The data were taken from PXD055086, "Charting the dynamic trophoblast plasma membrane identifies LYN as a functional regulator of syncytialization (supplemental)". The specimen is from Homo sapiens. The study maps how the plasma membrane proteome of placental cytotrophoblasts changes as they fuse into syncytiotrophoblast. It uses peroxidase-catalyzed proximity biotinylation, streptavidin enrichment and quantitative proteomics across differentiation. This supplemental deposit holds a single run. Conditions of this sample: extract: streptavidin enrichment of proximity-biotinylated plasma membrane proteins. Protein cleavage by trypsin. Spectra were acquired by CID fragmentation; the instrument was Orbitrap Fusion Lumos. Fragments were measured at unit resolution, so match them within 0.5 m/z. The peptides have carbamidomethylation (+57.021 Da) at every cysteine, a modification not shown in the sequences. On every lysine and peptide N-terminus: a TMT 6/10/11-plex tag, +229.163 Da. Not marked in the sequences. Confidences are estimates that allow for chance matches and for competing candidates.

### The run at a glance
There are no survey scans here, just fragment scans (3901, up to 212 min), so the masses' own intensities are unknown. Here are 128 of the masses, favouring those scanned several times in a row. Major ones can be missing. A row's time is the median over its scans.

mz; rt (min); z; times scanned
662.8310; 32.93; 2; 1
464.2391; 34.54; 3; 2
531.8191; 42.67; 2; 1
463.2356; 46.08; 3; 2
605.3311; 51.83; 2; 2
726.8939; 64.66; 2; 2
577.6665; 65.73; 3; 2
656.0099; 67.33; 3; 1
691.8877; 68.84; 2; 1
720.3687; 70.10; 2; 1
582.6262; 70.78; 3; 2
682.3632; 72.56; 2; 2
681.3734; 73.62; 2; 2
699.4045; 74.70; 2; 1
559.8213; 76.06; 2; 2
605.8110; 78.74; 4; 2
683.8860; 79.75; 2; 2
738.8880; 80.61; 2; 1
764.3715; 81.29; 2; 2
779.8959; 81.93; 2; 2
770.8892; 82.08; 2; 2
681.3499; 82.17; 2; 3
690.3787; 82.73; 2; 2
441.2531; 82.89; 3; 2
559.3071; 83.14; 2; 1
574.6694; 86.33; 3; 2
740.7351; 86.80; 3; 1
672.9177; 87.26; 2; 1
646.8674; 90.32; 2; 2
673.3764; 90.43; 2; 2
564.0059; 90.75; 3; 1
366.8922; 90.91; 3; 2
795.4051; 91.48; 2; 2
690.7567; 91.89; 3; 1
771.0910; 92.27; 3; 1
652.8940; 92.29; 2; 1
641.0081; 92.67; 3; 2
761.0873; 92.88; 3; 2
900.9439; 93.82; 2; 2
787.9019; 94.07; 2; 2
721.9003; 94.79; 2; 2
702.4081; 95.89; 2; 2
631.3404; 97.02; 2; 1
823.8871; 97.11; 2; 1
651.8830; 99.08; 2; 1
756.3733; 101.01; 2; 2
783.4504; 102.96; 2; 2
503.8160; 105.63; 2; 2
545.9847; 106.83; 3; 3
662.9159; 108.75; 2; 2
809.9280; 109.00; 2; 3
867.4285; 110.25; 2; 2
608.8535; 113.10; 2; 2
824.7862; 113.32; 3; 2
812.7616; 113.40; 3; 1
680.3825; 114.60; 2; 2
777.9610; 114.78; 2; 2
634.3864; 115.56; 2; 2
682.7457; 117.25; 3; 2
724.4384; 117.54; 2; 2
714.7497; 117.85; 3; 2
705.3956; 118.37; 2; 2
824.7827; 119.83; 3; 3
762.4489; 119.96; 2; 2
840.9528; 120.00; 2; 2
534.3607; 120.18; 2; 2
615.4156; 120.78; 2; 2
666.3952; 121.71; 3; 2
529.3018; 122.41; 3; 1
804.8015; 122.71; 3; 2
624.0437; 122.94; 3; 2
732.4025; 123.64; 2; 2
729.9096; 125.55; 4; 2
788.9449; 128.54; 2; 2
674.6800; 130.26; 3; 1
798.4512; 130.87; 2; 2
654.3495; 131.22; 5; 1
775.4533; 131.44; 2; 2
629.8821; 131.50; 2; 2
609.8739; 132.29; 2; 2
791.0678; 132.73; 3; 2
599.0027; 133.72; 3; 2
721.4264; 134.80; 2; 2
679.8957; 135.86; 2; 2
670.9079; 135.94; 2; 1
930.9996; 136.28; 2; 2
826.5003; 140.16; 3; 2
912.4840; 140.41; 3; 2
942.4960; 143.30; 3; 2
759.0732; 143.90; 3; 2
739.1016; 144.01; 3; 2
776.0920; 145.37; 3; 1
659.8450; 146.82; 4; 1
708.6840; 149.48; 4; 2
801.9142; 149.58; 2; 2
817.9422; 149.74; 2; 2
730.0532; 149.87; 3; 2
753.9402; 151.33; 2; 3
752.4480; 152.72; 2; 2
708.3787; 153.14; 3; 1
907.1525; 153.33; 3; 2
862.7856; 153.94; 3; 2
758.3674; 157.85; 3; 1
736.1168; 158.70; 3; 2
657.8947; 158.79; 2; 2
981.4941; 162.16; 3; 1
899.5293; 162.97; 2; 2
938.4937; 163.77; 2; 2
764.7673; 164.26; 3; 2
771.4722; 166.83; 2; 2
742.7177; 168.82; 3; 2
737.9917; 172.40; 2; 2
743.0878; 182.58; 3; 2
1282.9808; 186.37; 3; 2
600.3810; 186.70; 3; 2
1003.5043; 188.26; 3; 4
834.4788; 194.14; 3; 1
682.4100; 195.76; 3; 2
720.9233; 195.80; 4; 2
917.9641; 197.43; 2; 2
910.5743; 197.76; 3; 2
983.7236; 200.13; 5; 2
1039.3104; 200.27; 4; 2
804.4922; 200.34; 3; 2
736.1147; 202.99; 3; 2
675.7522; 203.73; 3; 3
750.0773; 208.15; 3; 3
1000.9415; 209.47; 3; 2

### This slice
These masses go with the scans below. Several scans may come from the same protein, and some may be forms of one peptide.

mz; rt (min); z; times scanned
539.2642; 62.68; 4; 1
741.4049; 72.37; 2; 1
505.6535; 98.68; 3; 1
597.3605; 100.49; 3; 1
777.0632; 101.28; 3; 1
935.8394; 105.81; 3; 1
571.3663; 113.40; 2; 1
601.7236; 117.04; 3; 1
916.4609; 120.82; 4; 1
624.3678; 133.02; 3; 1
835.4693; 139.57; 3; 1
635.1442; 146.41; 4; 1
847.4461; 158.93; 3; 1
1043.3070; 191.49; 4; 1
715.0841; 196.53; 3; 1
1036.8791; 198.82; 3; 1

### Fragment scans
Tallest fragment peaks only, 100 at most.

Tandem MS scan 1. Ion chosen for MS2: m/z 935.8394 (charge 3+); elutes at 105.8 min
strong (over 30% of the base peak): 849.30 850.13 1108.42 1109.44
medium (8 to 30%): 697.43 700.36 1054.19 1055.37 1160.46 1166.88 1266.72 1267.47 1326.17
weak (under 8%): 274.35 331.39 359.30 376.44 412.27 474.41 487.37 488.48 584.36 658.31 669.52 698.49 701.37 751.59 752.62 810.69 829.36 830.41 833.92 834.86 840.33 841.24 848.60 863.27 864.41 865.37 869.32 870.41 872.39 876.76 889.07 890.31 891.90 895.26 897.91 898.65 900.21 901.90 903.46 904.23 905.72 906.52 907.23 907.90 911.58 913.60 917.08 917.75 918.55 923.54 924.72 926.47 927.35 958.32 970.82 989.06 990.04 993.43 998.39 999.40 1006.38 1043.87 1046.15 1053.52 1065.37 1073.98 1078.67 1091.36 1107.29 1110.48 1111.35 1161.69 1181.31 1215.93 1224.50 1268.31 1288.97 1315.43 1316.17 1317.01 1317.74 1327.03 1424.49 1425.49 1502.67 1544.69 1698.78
Likeliest peptide: EQPLPAQDPVSVKEEPEAEVR
Certainty: very strong
Lower-ranked matches: none in contention
From: Homeobox protein DLX-3 (DLX3, O60479)
Ion assignments: 474.41 (y4) | 700.36 (y6) | 829.36 (y7) | 751.59 (y11++) | 849.30 (y13++) | 907.23 (y14++) | 1055.37 (y17++) | 1160.46 (y19++) | 359.30 (b1) | 487.37 (b2) | 697.43 (b4) | 1108.42 (b8) | 924.72 (b13++) | 989.06 (b14++) | 1053.52 (b15++) | 1166.88 (b17++) | 1266.72 (b19++) | 1316.17 (b20++) | 488.48 (b2 M+1) | 698.49 (b4 M+1) | 701.37 (y6 M+1) | 830.41 (y7 M+1) | 1109.44 (b8 M+1)

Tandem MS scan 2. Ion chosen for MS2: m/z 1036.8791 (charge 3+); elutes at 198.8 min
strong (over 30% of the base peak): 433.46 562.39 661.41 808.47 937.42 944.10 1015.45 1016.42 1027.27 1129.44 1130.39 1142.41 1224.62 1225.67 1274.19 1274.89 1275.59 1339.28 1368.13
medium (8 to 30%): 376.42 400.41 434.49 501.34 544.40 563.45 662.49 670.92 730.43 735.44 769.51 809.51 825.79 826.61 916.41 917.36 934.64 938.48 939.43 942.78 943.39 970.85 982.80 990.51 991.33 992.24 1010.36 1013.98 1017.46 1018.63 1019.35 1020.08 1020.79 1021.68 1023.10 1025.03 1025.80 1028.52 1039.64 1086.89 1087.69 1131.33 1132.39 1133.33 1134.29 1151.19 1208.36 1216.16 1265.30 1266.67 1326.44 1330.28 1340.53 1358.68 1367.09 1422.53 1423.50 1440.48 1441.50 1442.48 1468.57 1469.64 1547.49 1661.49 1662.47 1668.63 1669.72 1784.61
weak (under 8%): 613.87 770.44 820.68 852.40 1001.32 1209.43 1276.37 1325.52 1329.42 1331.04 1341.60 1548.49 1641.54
Likeliest peptide: AVTTQDAVNPIESLDTWTEFVEGK
Certainty: very strong
Lower-ranked matches: none in contention
From: Vascular endothelial growth factor receptor 3 (FLT4, P35916)
Ion assignments: 376.42 (y1) | 433.46 (y2) | 562.39 (y3) | 661.41 (y4) | 808.47 (y5) | 937.42 (y6) | 1224.62 (y8) | 1325.52 (y9) | 1440.48 (y10) | 820.68 (y12++) | 990.51 (y15++) | 400.41 (b2) | 501.34 (b3) | 730.43 (b5) | 916.41 (b7) | 1015.45 (b8) | 1129.44 (b9) | 613.87 (b10++) | 1468.57 (b12) | 943.39 (b16++) | 1086.89 (b18++) | 1151.19 (b19++) | 1274.19 (b21++) | 1367.09 (b23++) | 769.51 (b13-H2O++) | 1027.27 (b17-H2O++) | 1265.30 (b21-H2O++) | 1329.42 (b22-H2O++) | 434.49 (y2 M+1) | 563.45 (y3 M+1) | 662.49 (y4 M+1) | 809.51 (y5 M+1) | 938.48 (y6 M+1) | 1130.39 (b9 M+1) | 1441.50 (y10 M+1)

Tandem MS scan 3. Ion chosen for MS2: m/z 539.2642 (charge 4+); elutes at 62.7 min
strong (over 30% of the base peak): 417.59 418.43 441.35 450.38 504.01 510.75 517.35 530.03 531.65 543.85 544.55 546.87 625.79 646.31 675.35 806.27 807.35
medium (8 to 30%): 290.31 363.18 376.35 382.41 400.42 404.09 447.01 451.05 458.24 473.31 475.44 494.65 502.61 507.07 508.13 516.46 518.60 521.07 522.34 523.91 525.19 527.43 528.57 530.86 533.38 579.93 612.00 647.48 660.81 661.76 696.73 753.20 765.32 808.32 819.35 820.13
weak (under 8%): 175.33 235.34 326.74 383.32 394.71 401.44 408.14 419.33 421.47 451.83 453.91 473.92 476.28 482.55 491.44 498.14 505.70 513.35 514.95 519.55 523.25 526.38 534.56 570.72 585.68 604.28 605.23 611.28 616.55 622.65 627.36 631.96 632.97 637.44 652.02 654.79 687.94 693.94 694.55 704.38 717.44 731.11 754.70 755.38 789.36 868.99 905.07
Likeliest peptide: VAPEHEGHYVCEVQDR
Certainty: strong
Lower-ranked matches: none in contention
From: Vascular endothelial growth factor receptor 3 (FLT4, P35916)
Ion assignments: 290.31 (y2) | 517.35 (y4) | 646.31 (y5) | 806.27 (y6) | 631.96 (y10++) | 696.73 (y11++) | 765.32 (y12++) | 400.42 (b2) | 447.01 (b6++) | 475.44 (b7++) | 543.85 (b8++) | 363.18 (b8+++) | 625.79 (b9++) | 417.59 (b9+++) | 675.35 (b10++) | 450.38 (b10+++) | 819.35 (b12++) | 546.87 (b12+++) | 382.41 (b5++ or b2-H2O) | 647.48 (y5 M+1) | 807.35 (y6 M+1)

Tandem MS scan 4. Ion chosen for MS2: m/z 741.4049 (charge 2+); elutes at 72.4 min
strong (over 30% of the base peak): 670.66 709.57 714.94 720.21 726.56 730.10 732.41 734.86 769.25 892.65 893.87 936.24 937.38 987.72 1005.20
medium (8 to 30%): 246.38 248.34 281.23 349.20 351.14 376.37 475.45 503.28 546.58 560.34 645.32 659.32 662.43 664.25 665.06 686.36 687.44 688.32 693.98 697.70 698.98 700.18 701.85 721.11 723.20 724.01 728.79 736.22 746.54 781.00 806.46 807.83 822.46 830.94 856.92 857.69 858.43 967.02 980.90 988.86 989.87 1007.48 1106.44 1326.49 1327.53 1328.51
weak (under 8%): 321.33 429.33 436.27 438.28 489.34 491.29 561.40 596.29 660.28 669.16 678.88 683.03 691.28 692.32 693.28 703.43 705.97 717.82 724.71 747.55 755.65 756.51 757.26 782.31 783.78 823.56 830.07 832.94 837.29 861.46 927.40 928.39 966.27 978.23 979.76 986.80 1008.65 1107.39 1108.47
Likeliest peptide: GSSCDTVAVK
Certainty: very strong
Lower-ranked matches: none in contention
From: Vascular endothelial growth factor receptor 3 (FLT4, P35916)
Ion assignments: 376.37 (y1) | 475.45 (y2) | 546.58 (y3) | 645.32 (y4) | 746.54 (y5) | 861.46 (y6) | 736.22 (b5) | 837.29 (b6) | 936.24 (b7) | 1007.48 (b8) | 1106.44 (b9) | 732.41 (p-H2O++) | 747.55 (y5 M+1) | 1008.65 (b8 M+1) | 1107.39 (b9 M+1)

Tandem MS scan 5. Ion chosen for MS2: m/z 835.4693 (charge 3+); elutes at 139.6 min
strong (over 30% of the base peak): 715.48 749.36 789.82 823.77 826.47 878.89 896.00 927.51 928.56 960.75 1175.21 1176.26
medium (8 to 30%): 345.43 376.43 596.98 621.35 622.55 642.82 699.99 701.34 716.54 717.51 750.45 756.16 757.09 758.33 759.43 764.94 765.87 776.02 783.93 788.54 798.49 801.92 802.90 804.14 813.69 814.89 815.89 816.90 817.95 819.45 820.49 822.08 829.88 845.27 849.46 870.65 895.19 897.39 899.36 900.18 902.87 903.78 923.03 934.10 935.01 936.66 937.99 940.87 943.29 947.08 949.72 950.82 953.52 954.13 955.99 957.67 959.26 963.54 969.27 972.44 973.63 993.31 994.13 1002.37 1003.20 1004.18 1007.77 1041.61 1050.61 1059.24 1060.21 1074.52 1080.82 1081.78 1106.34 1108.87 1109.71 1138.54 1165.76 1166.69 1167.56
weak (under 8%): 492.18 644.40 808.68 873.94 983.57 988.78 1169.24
Likeliest peptide: DFEQPFINKPDTLLVNR
Certainty: very strong
Lower-ranked matches: none in contention
From: Vascular endothelial growth factor receptor 3 (FLT4, P35916)
Ion assignments: 715.48 (y6) | 927.51 (y8) | 642.82 (y9++) | 699.99 (y10++) | 878.89 (y13++) | 1080.82 (y16++) | 492.18 (b2) | 621.35 (b3) | 749.36 (b4) | 789.82 (b9++) | 1059.24 (b14++) | 1108.87 (b15++) | 1165.76 (b16++) | 716.54 (y6 M+1) | 750.45 (b4 M+1) | 928.56 (y8 M+1)

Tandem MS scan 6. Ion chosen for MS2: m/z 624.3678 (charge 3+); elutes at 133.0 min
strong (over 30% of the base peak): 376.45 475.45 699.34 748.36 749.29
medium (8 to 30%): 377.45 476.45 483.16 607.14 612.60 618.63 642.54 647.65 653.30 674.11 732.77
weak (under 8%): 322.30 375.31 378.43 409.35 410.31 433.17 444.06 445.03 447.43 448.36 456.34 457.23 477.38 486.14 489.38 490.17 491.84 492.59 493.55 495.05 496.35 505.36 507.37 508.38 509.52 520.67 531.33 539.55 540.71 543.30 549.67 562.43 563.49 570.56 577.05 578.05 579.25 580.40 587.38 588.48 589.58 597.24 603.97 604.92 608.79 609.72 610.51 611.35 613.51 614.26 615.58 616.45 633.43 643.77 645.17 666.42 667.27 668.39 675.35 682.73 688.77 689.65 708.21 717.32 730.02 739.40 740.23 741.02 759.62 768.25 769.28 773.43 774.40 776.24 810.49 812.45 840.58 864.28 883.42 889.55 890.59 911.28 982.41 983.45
Likeliest peptide: GPILEATAGDELVK
Certainty: very strong
Lower-ranked matches: none in contention
From: Vascular endothelial growth factor receptor 3 (FLT4, P35916)
Ion assignments: 376.45 (y1) | 475.45 (y2) | 588.48 (y3) | 889.55 (y6) | 610.51 (b4) | 810.49 (b6) | 642.54 (b11++) | 699.34 (b12++) | 748.36 (b13++) | 483.16 (b8-H2O++) | 618.63 (p-H2O+++) | 377.45 (y1 M+1) | 476.45 (y2 M+1) | 589.58 (y3 M+1) | 611.35 (b4 M+1) | 890.59 (y6 M+1)

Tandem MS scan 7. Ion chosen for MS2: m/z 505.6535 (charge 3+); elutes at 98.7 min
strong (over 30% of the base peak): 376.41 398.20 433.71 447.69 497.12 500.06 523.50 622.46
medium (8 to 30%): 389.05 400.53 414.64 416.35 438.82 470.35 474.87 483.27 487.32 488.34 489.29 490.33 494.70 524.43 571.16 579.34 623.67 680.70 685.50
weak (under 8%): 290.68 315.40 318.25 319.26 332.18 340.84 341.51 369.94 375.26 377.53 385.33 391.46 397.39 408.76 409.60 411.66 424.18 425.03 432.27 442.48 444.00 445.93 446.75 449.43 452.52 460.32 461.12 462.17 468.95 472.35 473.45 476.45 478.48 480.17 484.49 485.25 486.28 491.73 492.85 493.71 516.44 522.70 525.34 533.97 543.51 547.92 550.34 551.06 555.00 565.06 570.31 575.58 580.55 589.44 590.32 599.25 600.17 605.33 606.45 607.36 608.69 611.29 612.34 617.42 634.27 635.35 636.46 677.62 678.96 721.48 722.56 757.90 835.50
Likeliest peptide: VLHTNVVFK
Certainty: very strong
Lower-ranked matches: none in contention
From: Neurogenic locus notch homolog protein 1 (NOTCH1, P46531)
Ion assignments: 376.41 (y1) | 523.50 (y2) | 622.46 (y3) | 442.48 (b2) | 579.34 (b3) | 680.70 (b4) | 398.20 (b5++) | 447.69 (b6++) | 497.12 (b7++) | 389.05 (b5-H2O++) | 500.06 (p-H2O+++) | 377.53 (y1 M+1) | 524.43 (y2 M+1)

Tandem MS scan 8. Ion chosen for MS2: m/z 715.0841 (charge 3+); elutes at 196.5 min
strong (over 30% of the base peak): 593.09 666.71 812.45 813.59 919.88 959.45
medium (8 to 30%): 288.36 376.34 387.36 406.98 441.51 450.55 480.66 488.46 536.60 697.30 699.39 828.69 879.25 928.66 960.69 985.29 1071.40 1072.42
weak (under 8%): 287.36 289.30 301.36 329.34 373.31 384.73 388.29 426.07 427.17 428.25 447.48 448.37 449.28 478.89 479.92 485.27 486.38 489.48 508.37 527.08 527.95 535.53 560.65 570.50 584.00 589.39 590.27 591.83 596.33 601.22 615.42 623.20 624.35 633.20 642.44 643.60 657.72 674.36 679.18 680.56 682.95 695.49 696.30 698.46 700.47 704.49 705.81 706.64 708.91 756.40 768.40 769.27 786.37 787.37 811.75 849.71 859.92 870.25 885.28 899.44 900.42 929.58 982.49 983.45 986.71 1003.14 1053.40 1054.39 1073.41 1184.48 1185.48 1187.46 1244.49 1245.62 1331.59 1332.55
Likeliest peptide: VAGLESLGDLFPNLTVIR
Certainty: very strong
Lower-ranked matches: none in contention
From: Insulin-like growth factor 1 receptor (IGF1R, P08069)
Ion assignments: 288.36 (y2) | 387.36 (y3) | 488.46 (y4) | 601.22 (y5) | 812.45 (y7) | 406.98 (y7++) | 959.45 (y8) | 480.66 (y8++) | 570.50 (b4) | 699.39 (b5) | 786.37 (b6) | 450.55 (b7++) | 1071.40 (b9) | 593.09 (b10++) | 1331.59 (b11) | 666.71 (b11++) | 828.69 (b14++) | 879.25 (b15++) | 928.66 (b16++) | 985.29 (b17++) | 697.30 (y6-H2O) | 768.40 (b6-H2O) | 919.88 (b16-H2O++) | 536.60 (b9++ or y9++) | 388.29 (y3 M+1) | 489.48 (y4 M+1) | 700.47 (b5 M+1) | 769.27 (b6-H2O M+1) | 813.59 (y7 M+1) | 1072.42 (b9 M+1) | 1332.55 (b11 M+1)

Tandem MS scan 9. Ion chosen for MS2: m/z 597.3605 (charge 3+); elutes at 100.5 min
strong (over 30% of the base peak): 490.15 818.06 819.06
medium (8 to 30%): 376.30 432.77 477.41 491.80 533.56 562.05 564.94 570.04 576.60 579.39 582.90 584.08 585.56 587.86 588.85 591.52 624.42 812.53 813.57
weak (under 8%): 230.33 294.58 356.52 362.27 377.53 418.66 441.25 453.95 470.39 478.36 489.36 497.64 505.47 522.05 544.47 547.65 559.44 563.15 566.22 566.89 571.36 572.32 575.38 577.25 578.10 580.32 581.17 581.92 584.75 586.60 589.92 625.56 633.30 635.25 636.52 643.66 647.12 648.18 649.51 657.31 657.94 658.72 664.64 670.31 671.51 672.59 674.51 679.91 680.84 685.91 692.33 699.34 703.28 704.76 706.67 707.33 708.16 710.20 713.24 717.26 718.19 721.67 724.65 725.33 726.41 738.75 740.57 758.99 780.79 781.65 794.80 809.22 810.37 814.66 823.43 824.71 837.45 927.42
Likeliest peptide: KYLDSTFTK
Certainty: very strong
Lower-ranked matches: none in contention
From: Coagulation factor V (F5, P12259)
Ion assignments: 376.30 (y1) | 477.41 (y2) | 624.42 (y3) | 812.53 (y5) | 490.15 (b4++) | 533.56 (b5++) | 559.44 (a1) | 591.52 (p-H2O+++) | 478.36 (y2 M+1) | 625.56 (y3 M+1) | 813.57 (y5 M+1)

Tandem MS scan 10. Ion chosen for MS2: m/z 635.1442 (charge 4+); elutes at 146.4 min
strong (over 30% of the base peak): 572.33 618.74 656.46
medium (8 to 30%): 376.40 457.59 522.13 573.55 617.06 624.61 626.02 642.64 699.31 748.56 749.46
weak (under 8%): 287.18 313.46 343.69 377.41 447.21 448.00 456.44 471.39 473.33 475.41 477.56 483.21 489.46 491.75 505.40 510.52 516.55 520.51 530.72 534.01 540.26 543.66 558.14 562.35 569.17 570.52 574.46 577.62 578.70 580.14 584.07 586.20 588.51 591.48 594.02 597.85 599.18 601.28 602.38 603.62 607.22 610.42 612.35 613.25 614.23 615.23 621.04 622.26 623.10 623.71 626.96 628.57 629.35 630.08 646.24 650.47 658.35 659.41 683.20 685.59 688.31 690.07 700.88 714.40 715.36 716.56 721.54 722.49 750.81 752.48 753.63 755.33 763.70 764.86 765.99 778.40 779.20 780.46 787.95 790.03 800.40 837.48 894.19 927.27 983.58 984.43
Relative to scan 6, this peptide measures about 666.47 Da heavier. The peaks in common include scan 6's b4, b11++, b12++, b13++, y1 and y2.
Likeliest peptide: GPILEATAGDELVKLPVK
Certainty: strong
Lower-ranked matches: none in contention
From: Vascular endothelial growth factor receptor 3 (FLT4, P35916)
Ion assignments: 376.40 (y1) | 475.41 (y2) | 572.33 (y3) | 685.59 (y4) | 522.13 (y5++) | 287.18 (b1) | 610.42 (b4) | 642.64 (b11++) | 699.31 (b12++) | 748.56 (b13++) | 377.41 (y1 M+1)

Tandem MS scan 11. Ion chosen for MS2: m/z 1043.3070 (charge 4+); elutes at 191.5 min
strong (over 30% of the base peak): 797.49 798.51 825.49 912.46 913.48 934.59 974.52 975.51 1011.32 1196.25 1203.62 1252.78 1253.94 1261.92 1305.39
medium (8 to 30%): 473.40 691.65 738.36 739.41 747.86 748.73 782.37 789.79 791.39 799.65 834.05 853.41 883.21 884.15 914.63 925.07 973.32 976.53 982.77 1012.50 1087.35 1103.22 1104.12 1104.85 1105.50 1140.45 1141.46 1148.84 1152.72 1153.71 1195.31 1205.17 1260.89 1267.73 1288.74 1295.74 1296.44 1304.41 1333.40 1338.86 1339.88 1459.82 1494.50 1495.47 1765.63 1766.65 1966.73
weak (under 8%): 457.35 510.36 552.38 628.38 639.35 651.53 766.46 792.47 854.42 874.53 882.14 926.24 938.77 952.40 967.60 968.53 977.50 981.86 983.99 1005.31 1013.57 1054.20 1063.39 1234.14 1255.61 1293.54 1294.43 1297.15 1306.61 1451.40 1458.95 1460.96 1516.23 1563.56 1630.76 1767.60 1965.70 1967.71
Likeliest peptide: GGLGGGYGGASGM(+15.99)GGITAVTVNQSLLSPLVLEVDPNIQAVR
Certainty: strong
Lower-ranked matches: none in contention
Ion assignments: 473.40 (y4) | 797.49 (y7) | 912.46 (y8) | 1011.32 (y9) | 1140.45 (y10) | 1253.94 (y11) | 825.49 (y15++) | 882.14 (y16++) | 938.77 (y17++) | 1103.22 (y20++) | 1152.72 (y21++) | 1203.62 (y22++) | 1252.78 (y23++) | 1338.86 (y25++) | 457.35 (b3) | 628.38 (b6) | 791.39 (b7) | 1063.39 (b11) | 1267.73 (b13) | 1494.50 (b16) | 747.86 (b16++) | 834.05 (b18++) | 1104.85 (b23++) | 925.07 (b20-H2O++) | 974.52 (b21-H2O++) | 1295.74 (b27-H2O++) | 792.47 (b7 M+1) | 798.51 (y7 M+1) | 913.48 (y8 M+1) | 1012.50 (y9 M+1) | 1141.46 (y10 M+1) | 1495.47 (b16 M+1)

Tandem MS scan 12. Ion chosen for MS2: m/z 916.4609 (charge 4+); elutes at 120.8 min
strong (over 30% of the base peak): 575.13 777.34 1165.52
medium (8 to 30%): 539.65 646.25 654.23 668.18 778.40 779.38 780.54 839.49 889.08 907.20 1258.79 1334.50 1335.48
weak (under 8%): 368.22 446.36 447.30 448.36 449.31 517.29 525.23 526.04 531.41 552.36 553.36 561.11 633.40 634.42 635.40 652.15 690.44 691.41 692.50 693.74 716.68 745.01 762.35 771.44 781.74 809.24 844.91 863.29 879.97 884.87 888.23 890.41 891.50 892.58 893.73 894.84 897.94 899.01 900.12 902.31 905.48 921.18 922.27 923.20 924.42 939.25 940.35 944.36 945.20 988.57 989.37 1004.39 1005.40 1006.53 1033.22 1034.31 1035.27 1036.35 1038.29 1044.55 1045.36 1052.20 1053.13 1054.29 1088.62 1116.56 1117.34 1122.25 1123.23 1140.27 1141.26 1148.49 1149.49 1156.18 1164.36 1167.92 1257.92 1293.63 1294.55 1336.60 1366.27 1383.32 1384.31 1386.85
Likeliest peptide: GQHPLEWAWPGAQEAPATGDKDSEDTGVVR
Certainty: very strong
Lower-ranked matches: none in contention
From: Vascular endothelial growth factor receptor 3 (FLT4, P35916)
Ion assignments: 531.41 (y5) | 646.25 (y6) | 988.57 (y17++) | 1116.56 (y20++) | 777.34 (y21+++) | 1257.92 (y22++) | 1293.63 (y23++) | 1386.85 (y24++) | 552.36 (b3) | 891.50 (b6) | 539.65 (b7++) | 1148.49 (b8) | 575.13 (b8++) | 944.36 (b15++) | 668.18 (b9++ or y10++) | 1165.52 (y21++ or b20++) | 1334.50 (y10 or b9) | 553.36 (b3 M+1) | 1149.49 (b8 M+1)

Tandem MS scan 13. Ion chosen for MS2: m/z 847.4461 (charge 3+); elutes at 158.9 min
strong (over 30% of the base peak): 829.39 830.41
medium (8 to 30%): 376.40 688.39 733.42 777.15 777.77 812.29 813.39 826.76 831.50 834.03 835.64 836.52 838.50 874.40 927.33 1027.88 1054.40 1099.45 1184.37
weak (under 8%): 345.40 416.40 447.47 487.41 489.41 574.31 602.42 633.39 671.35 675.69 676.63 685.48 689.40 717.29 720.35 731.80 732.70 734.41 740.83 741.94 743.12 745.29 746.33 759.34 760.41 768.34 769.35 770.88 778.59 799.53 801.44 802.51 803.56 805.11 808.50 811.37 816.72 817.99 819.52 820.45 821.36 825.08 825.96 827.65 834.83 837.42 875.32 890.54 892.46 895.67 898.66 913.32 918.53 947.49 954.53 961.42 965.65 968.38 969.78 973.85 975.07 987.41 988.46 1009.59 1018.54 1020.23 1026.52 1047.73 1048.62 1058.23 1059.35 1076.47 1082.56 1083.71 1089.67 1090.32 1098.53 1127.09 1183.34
Likeliest peptide: EVTEASTGTYTLALWNSAAGLR
Certainty: strong
Lower-ranked matches: none in contention
From: Vascular endothelial growth factor receptor 3 (FLT4, P35916)
Ion assignments: 416.40 (y4) | 487.41 (y5) | 574.31 (y6) | 874.40 (y8) | 759.34 (b5) | 947.49 (b7) | 777.77 (b13++) | 834.03 (b14++) | 1027.88 (b17++) | 829.39 (b6-NH3) | 688.39 (y7 or b4) | 927.33 (y18++ or b15++) | 875.32 (y8 M+1)

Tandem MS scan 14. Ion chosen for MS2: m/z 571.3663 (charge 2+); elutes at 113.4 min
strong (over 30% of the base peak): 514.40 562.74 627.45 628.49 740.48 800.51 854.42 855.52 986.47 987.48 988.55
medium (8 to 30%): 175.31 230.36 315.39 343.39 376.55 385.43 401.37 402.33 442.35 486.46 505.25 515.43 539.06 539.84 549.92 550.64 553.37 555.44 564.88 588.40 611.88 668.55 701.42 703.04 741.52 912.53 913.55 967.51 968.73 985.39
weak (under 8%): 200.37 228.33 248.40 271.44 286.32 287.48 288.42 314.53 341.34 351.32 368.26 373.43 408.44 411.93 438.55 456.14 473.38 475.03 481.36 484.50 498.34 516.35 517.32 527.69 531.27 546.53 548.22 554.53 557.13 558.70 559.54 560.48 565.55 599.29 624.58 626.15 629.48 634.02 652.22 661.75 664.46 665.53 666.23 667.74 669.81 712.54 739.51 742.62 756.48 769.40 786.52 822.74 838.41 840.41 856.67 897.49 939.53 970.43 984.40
Likeliest peptide: GNLLINIR
Certainty: very strong
Lower-ranked matches: none in contention
From: Insulin-like growth factor 1 receptor (IGF1R, P08069)
Ion assignments: 175.31 (y1) | 628.49 (y5) | 401.37 (b2) | 514.40 (b3) | 627.45 (b4) | 740.48 (b5) | 854.42 (b6) | 967.51 (b7) | 498.34 (y4-NH3) | 486.46 (a3) | 562.74 (p-H2O++) | 629.48 (y5 M+1)

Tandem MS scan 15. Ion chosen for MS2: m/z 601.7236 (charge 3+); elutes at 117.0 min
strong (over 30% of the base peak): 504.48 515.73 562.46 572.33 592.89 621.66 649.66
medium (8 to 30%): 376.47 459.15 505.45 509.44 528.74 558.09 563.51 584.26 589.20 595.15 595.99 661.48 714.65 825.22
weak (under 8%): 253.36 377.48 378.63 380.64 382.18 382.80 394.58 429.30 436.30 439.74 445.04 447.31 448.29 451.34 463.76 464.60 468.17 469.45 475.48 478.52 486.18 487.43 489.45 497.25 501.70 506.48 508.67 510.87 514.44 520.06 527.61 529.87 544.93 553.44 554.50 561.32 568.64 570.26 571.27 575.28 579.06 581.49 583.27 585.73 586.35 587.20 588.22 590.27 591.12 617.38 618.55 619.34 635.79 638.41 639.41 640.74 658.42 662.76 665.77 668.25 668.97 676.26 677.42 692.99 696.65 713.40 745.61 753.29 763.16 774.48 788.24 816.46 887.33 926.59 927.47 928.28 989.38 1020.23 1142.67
Likeliest peptide: KSLELLVGEK
Certainty: very strong
Lower-ranked matches: none in contention
From: Vascular endothelial growth factor receptor 3 (FLT4, P35916)
Ion assignments: 376.47 (y1) | 562.46 (y3) | 661.48 (y4) | 459.15 (b4++) | 515.73 (b5++) | 572.33 (b6++) | 621.66 (b7++) | 714.65 (b9++) | 377.48 (y1 M+1) | 563.51 (y3 M+1)

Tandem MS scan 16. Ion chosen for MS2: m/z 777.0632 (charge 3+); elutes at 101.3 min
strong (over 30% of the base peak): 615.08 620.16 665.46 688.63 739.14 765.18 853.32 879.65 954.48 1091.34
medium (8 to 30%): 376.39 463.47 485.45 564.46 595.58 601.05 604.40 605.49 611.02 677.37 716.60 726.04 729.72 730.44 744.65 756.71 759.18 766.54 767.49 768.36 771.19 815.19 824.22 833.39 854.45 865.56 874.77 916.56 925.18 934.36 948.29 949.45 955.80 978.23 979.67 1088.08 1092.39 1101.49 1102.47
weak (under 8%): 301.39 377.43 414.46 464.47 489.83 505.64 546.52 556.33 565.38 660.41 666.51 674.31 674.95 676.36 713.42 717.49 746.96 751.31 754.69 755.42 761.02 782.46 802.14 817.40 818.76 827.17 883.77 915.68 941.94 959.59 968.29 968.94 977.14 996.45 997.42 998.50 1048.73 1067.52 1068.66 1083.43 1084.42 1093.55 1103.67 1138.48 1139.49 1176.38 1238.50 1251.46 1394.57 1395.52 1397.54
Likeliest peptide: ASCESDVLHFTSTTTSK
Certainty: very strong
Lower-ranked matches: none in contention
From: Insulin-like growth factor 1 receptor (IGF1R, P08069)
Ion assignments: 376.39 (y1) | 463.47 (y2) | 564.46 (y3) | 665.46 (y4) | 766.54 (y5) | 853.32 (y6) | 954.48 (y7) | 1101.49 (y8) | 620.16 (y9++) | 676.36 (y10++) | 726.04 (y11++) | 827.17 (y13++) | 301.39 (b1) | 677.37 (b4) | 879.65 (b6) | 1091.34 (b8) | 615.08 (b9++) | 688.63 (b10++) | 739.14 (b11++) | 782.46 (b12++) | 833.39 (b13++) | 934.36 (b15++) | 611.02 (y9-H2O++) | 925.18 (b15-H2O++) | 771.19 (p-H2O+++) | 377.43 (y1 M+1) | 464.47 (y2 M+1) | 565.38 (y3 M+1) | 666.51 (y4 M+1) | 854.45 (y6 M+1) | 1092.39 (b8 M+1) | 1102.47 (y8 M+1)

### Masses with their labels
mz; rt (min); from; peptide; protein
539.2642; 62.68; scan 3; VAPEHEGHYVCEVQDR; FLT4
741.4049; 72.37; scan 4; GSSCDTVAVK; FLT4
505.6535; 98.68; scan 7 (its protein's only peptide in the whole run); VLHTNVVFK; NOTCH1 (rests on one peptide)
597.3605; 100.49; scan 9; KYLDSTFTK; F5
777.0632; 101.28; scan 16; ASCESDVLHFTSTTTSK; IGF1R
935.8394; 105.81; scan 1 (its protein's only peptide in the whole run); EQPLPAQDPVSVKEEPEAEVR; DLX3 (rests on one peptide)
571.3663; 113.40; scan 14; GNLLINIR; IGF1R
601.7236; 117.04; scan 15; KSLELLVGEK; FLT4
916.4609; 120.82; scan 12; GQHPLEWAWPGAQEAPATGDKDSEDTGVVR; FLT4
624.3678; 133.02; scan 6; GPILEATAGDELVK; FLT4
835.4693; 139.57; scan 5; DFEQPFINKPDTLLVNR; FLT4
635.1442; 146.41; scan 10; GPILEATAGDELVKLPVK; FLT4
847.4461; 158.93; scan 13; EVTEASTGTYTLALWNSAAGLR; FLT4
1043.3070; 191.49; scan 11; GGLGGGYGGASGM(+15.99)GGITAVTVNQSLLSPLVLEVDPNIQAVR; -
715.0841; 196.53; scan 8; VAGLESLGDLFPNLTVIR; IGF1R
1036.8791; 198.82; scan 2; AVTTQDAVNPIESLDTWTEFVEGK; FLT4

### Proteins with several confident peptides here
- Scans 2, 3, 4, 5, 6, 10, 12, 13 and 15: 9 peptides of Vascular endothelial growth factor receptor 3 (FLT4, P35916). These scans cover residues 53-82, 134-150, 238-247, 340-357, 388-409, 491-514, 643-658 and 870-879 of its 1363 residues.
- Scans 8, 14 and 16: 3 peptides of Insulin-like growth factor 1 receptor (IGF1R, P08069). These scans cover residues 90-107, 358-365 and 486-502 of its 1367 residues.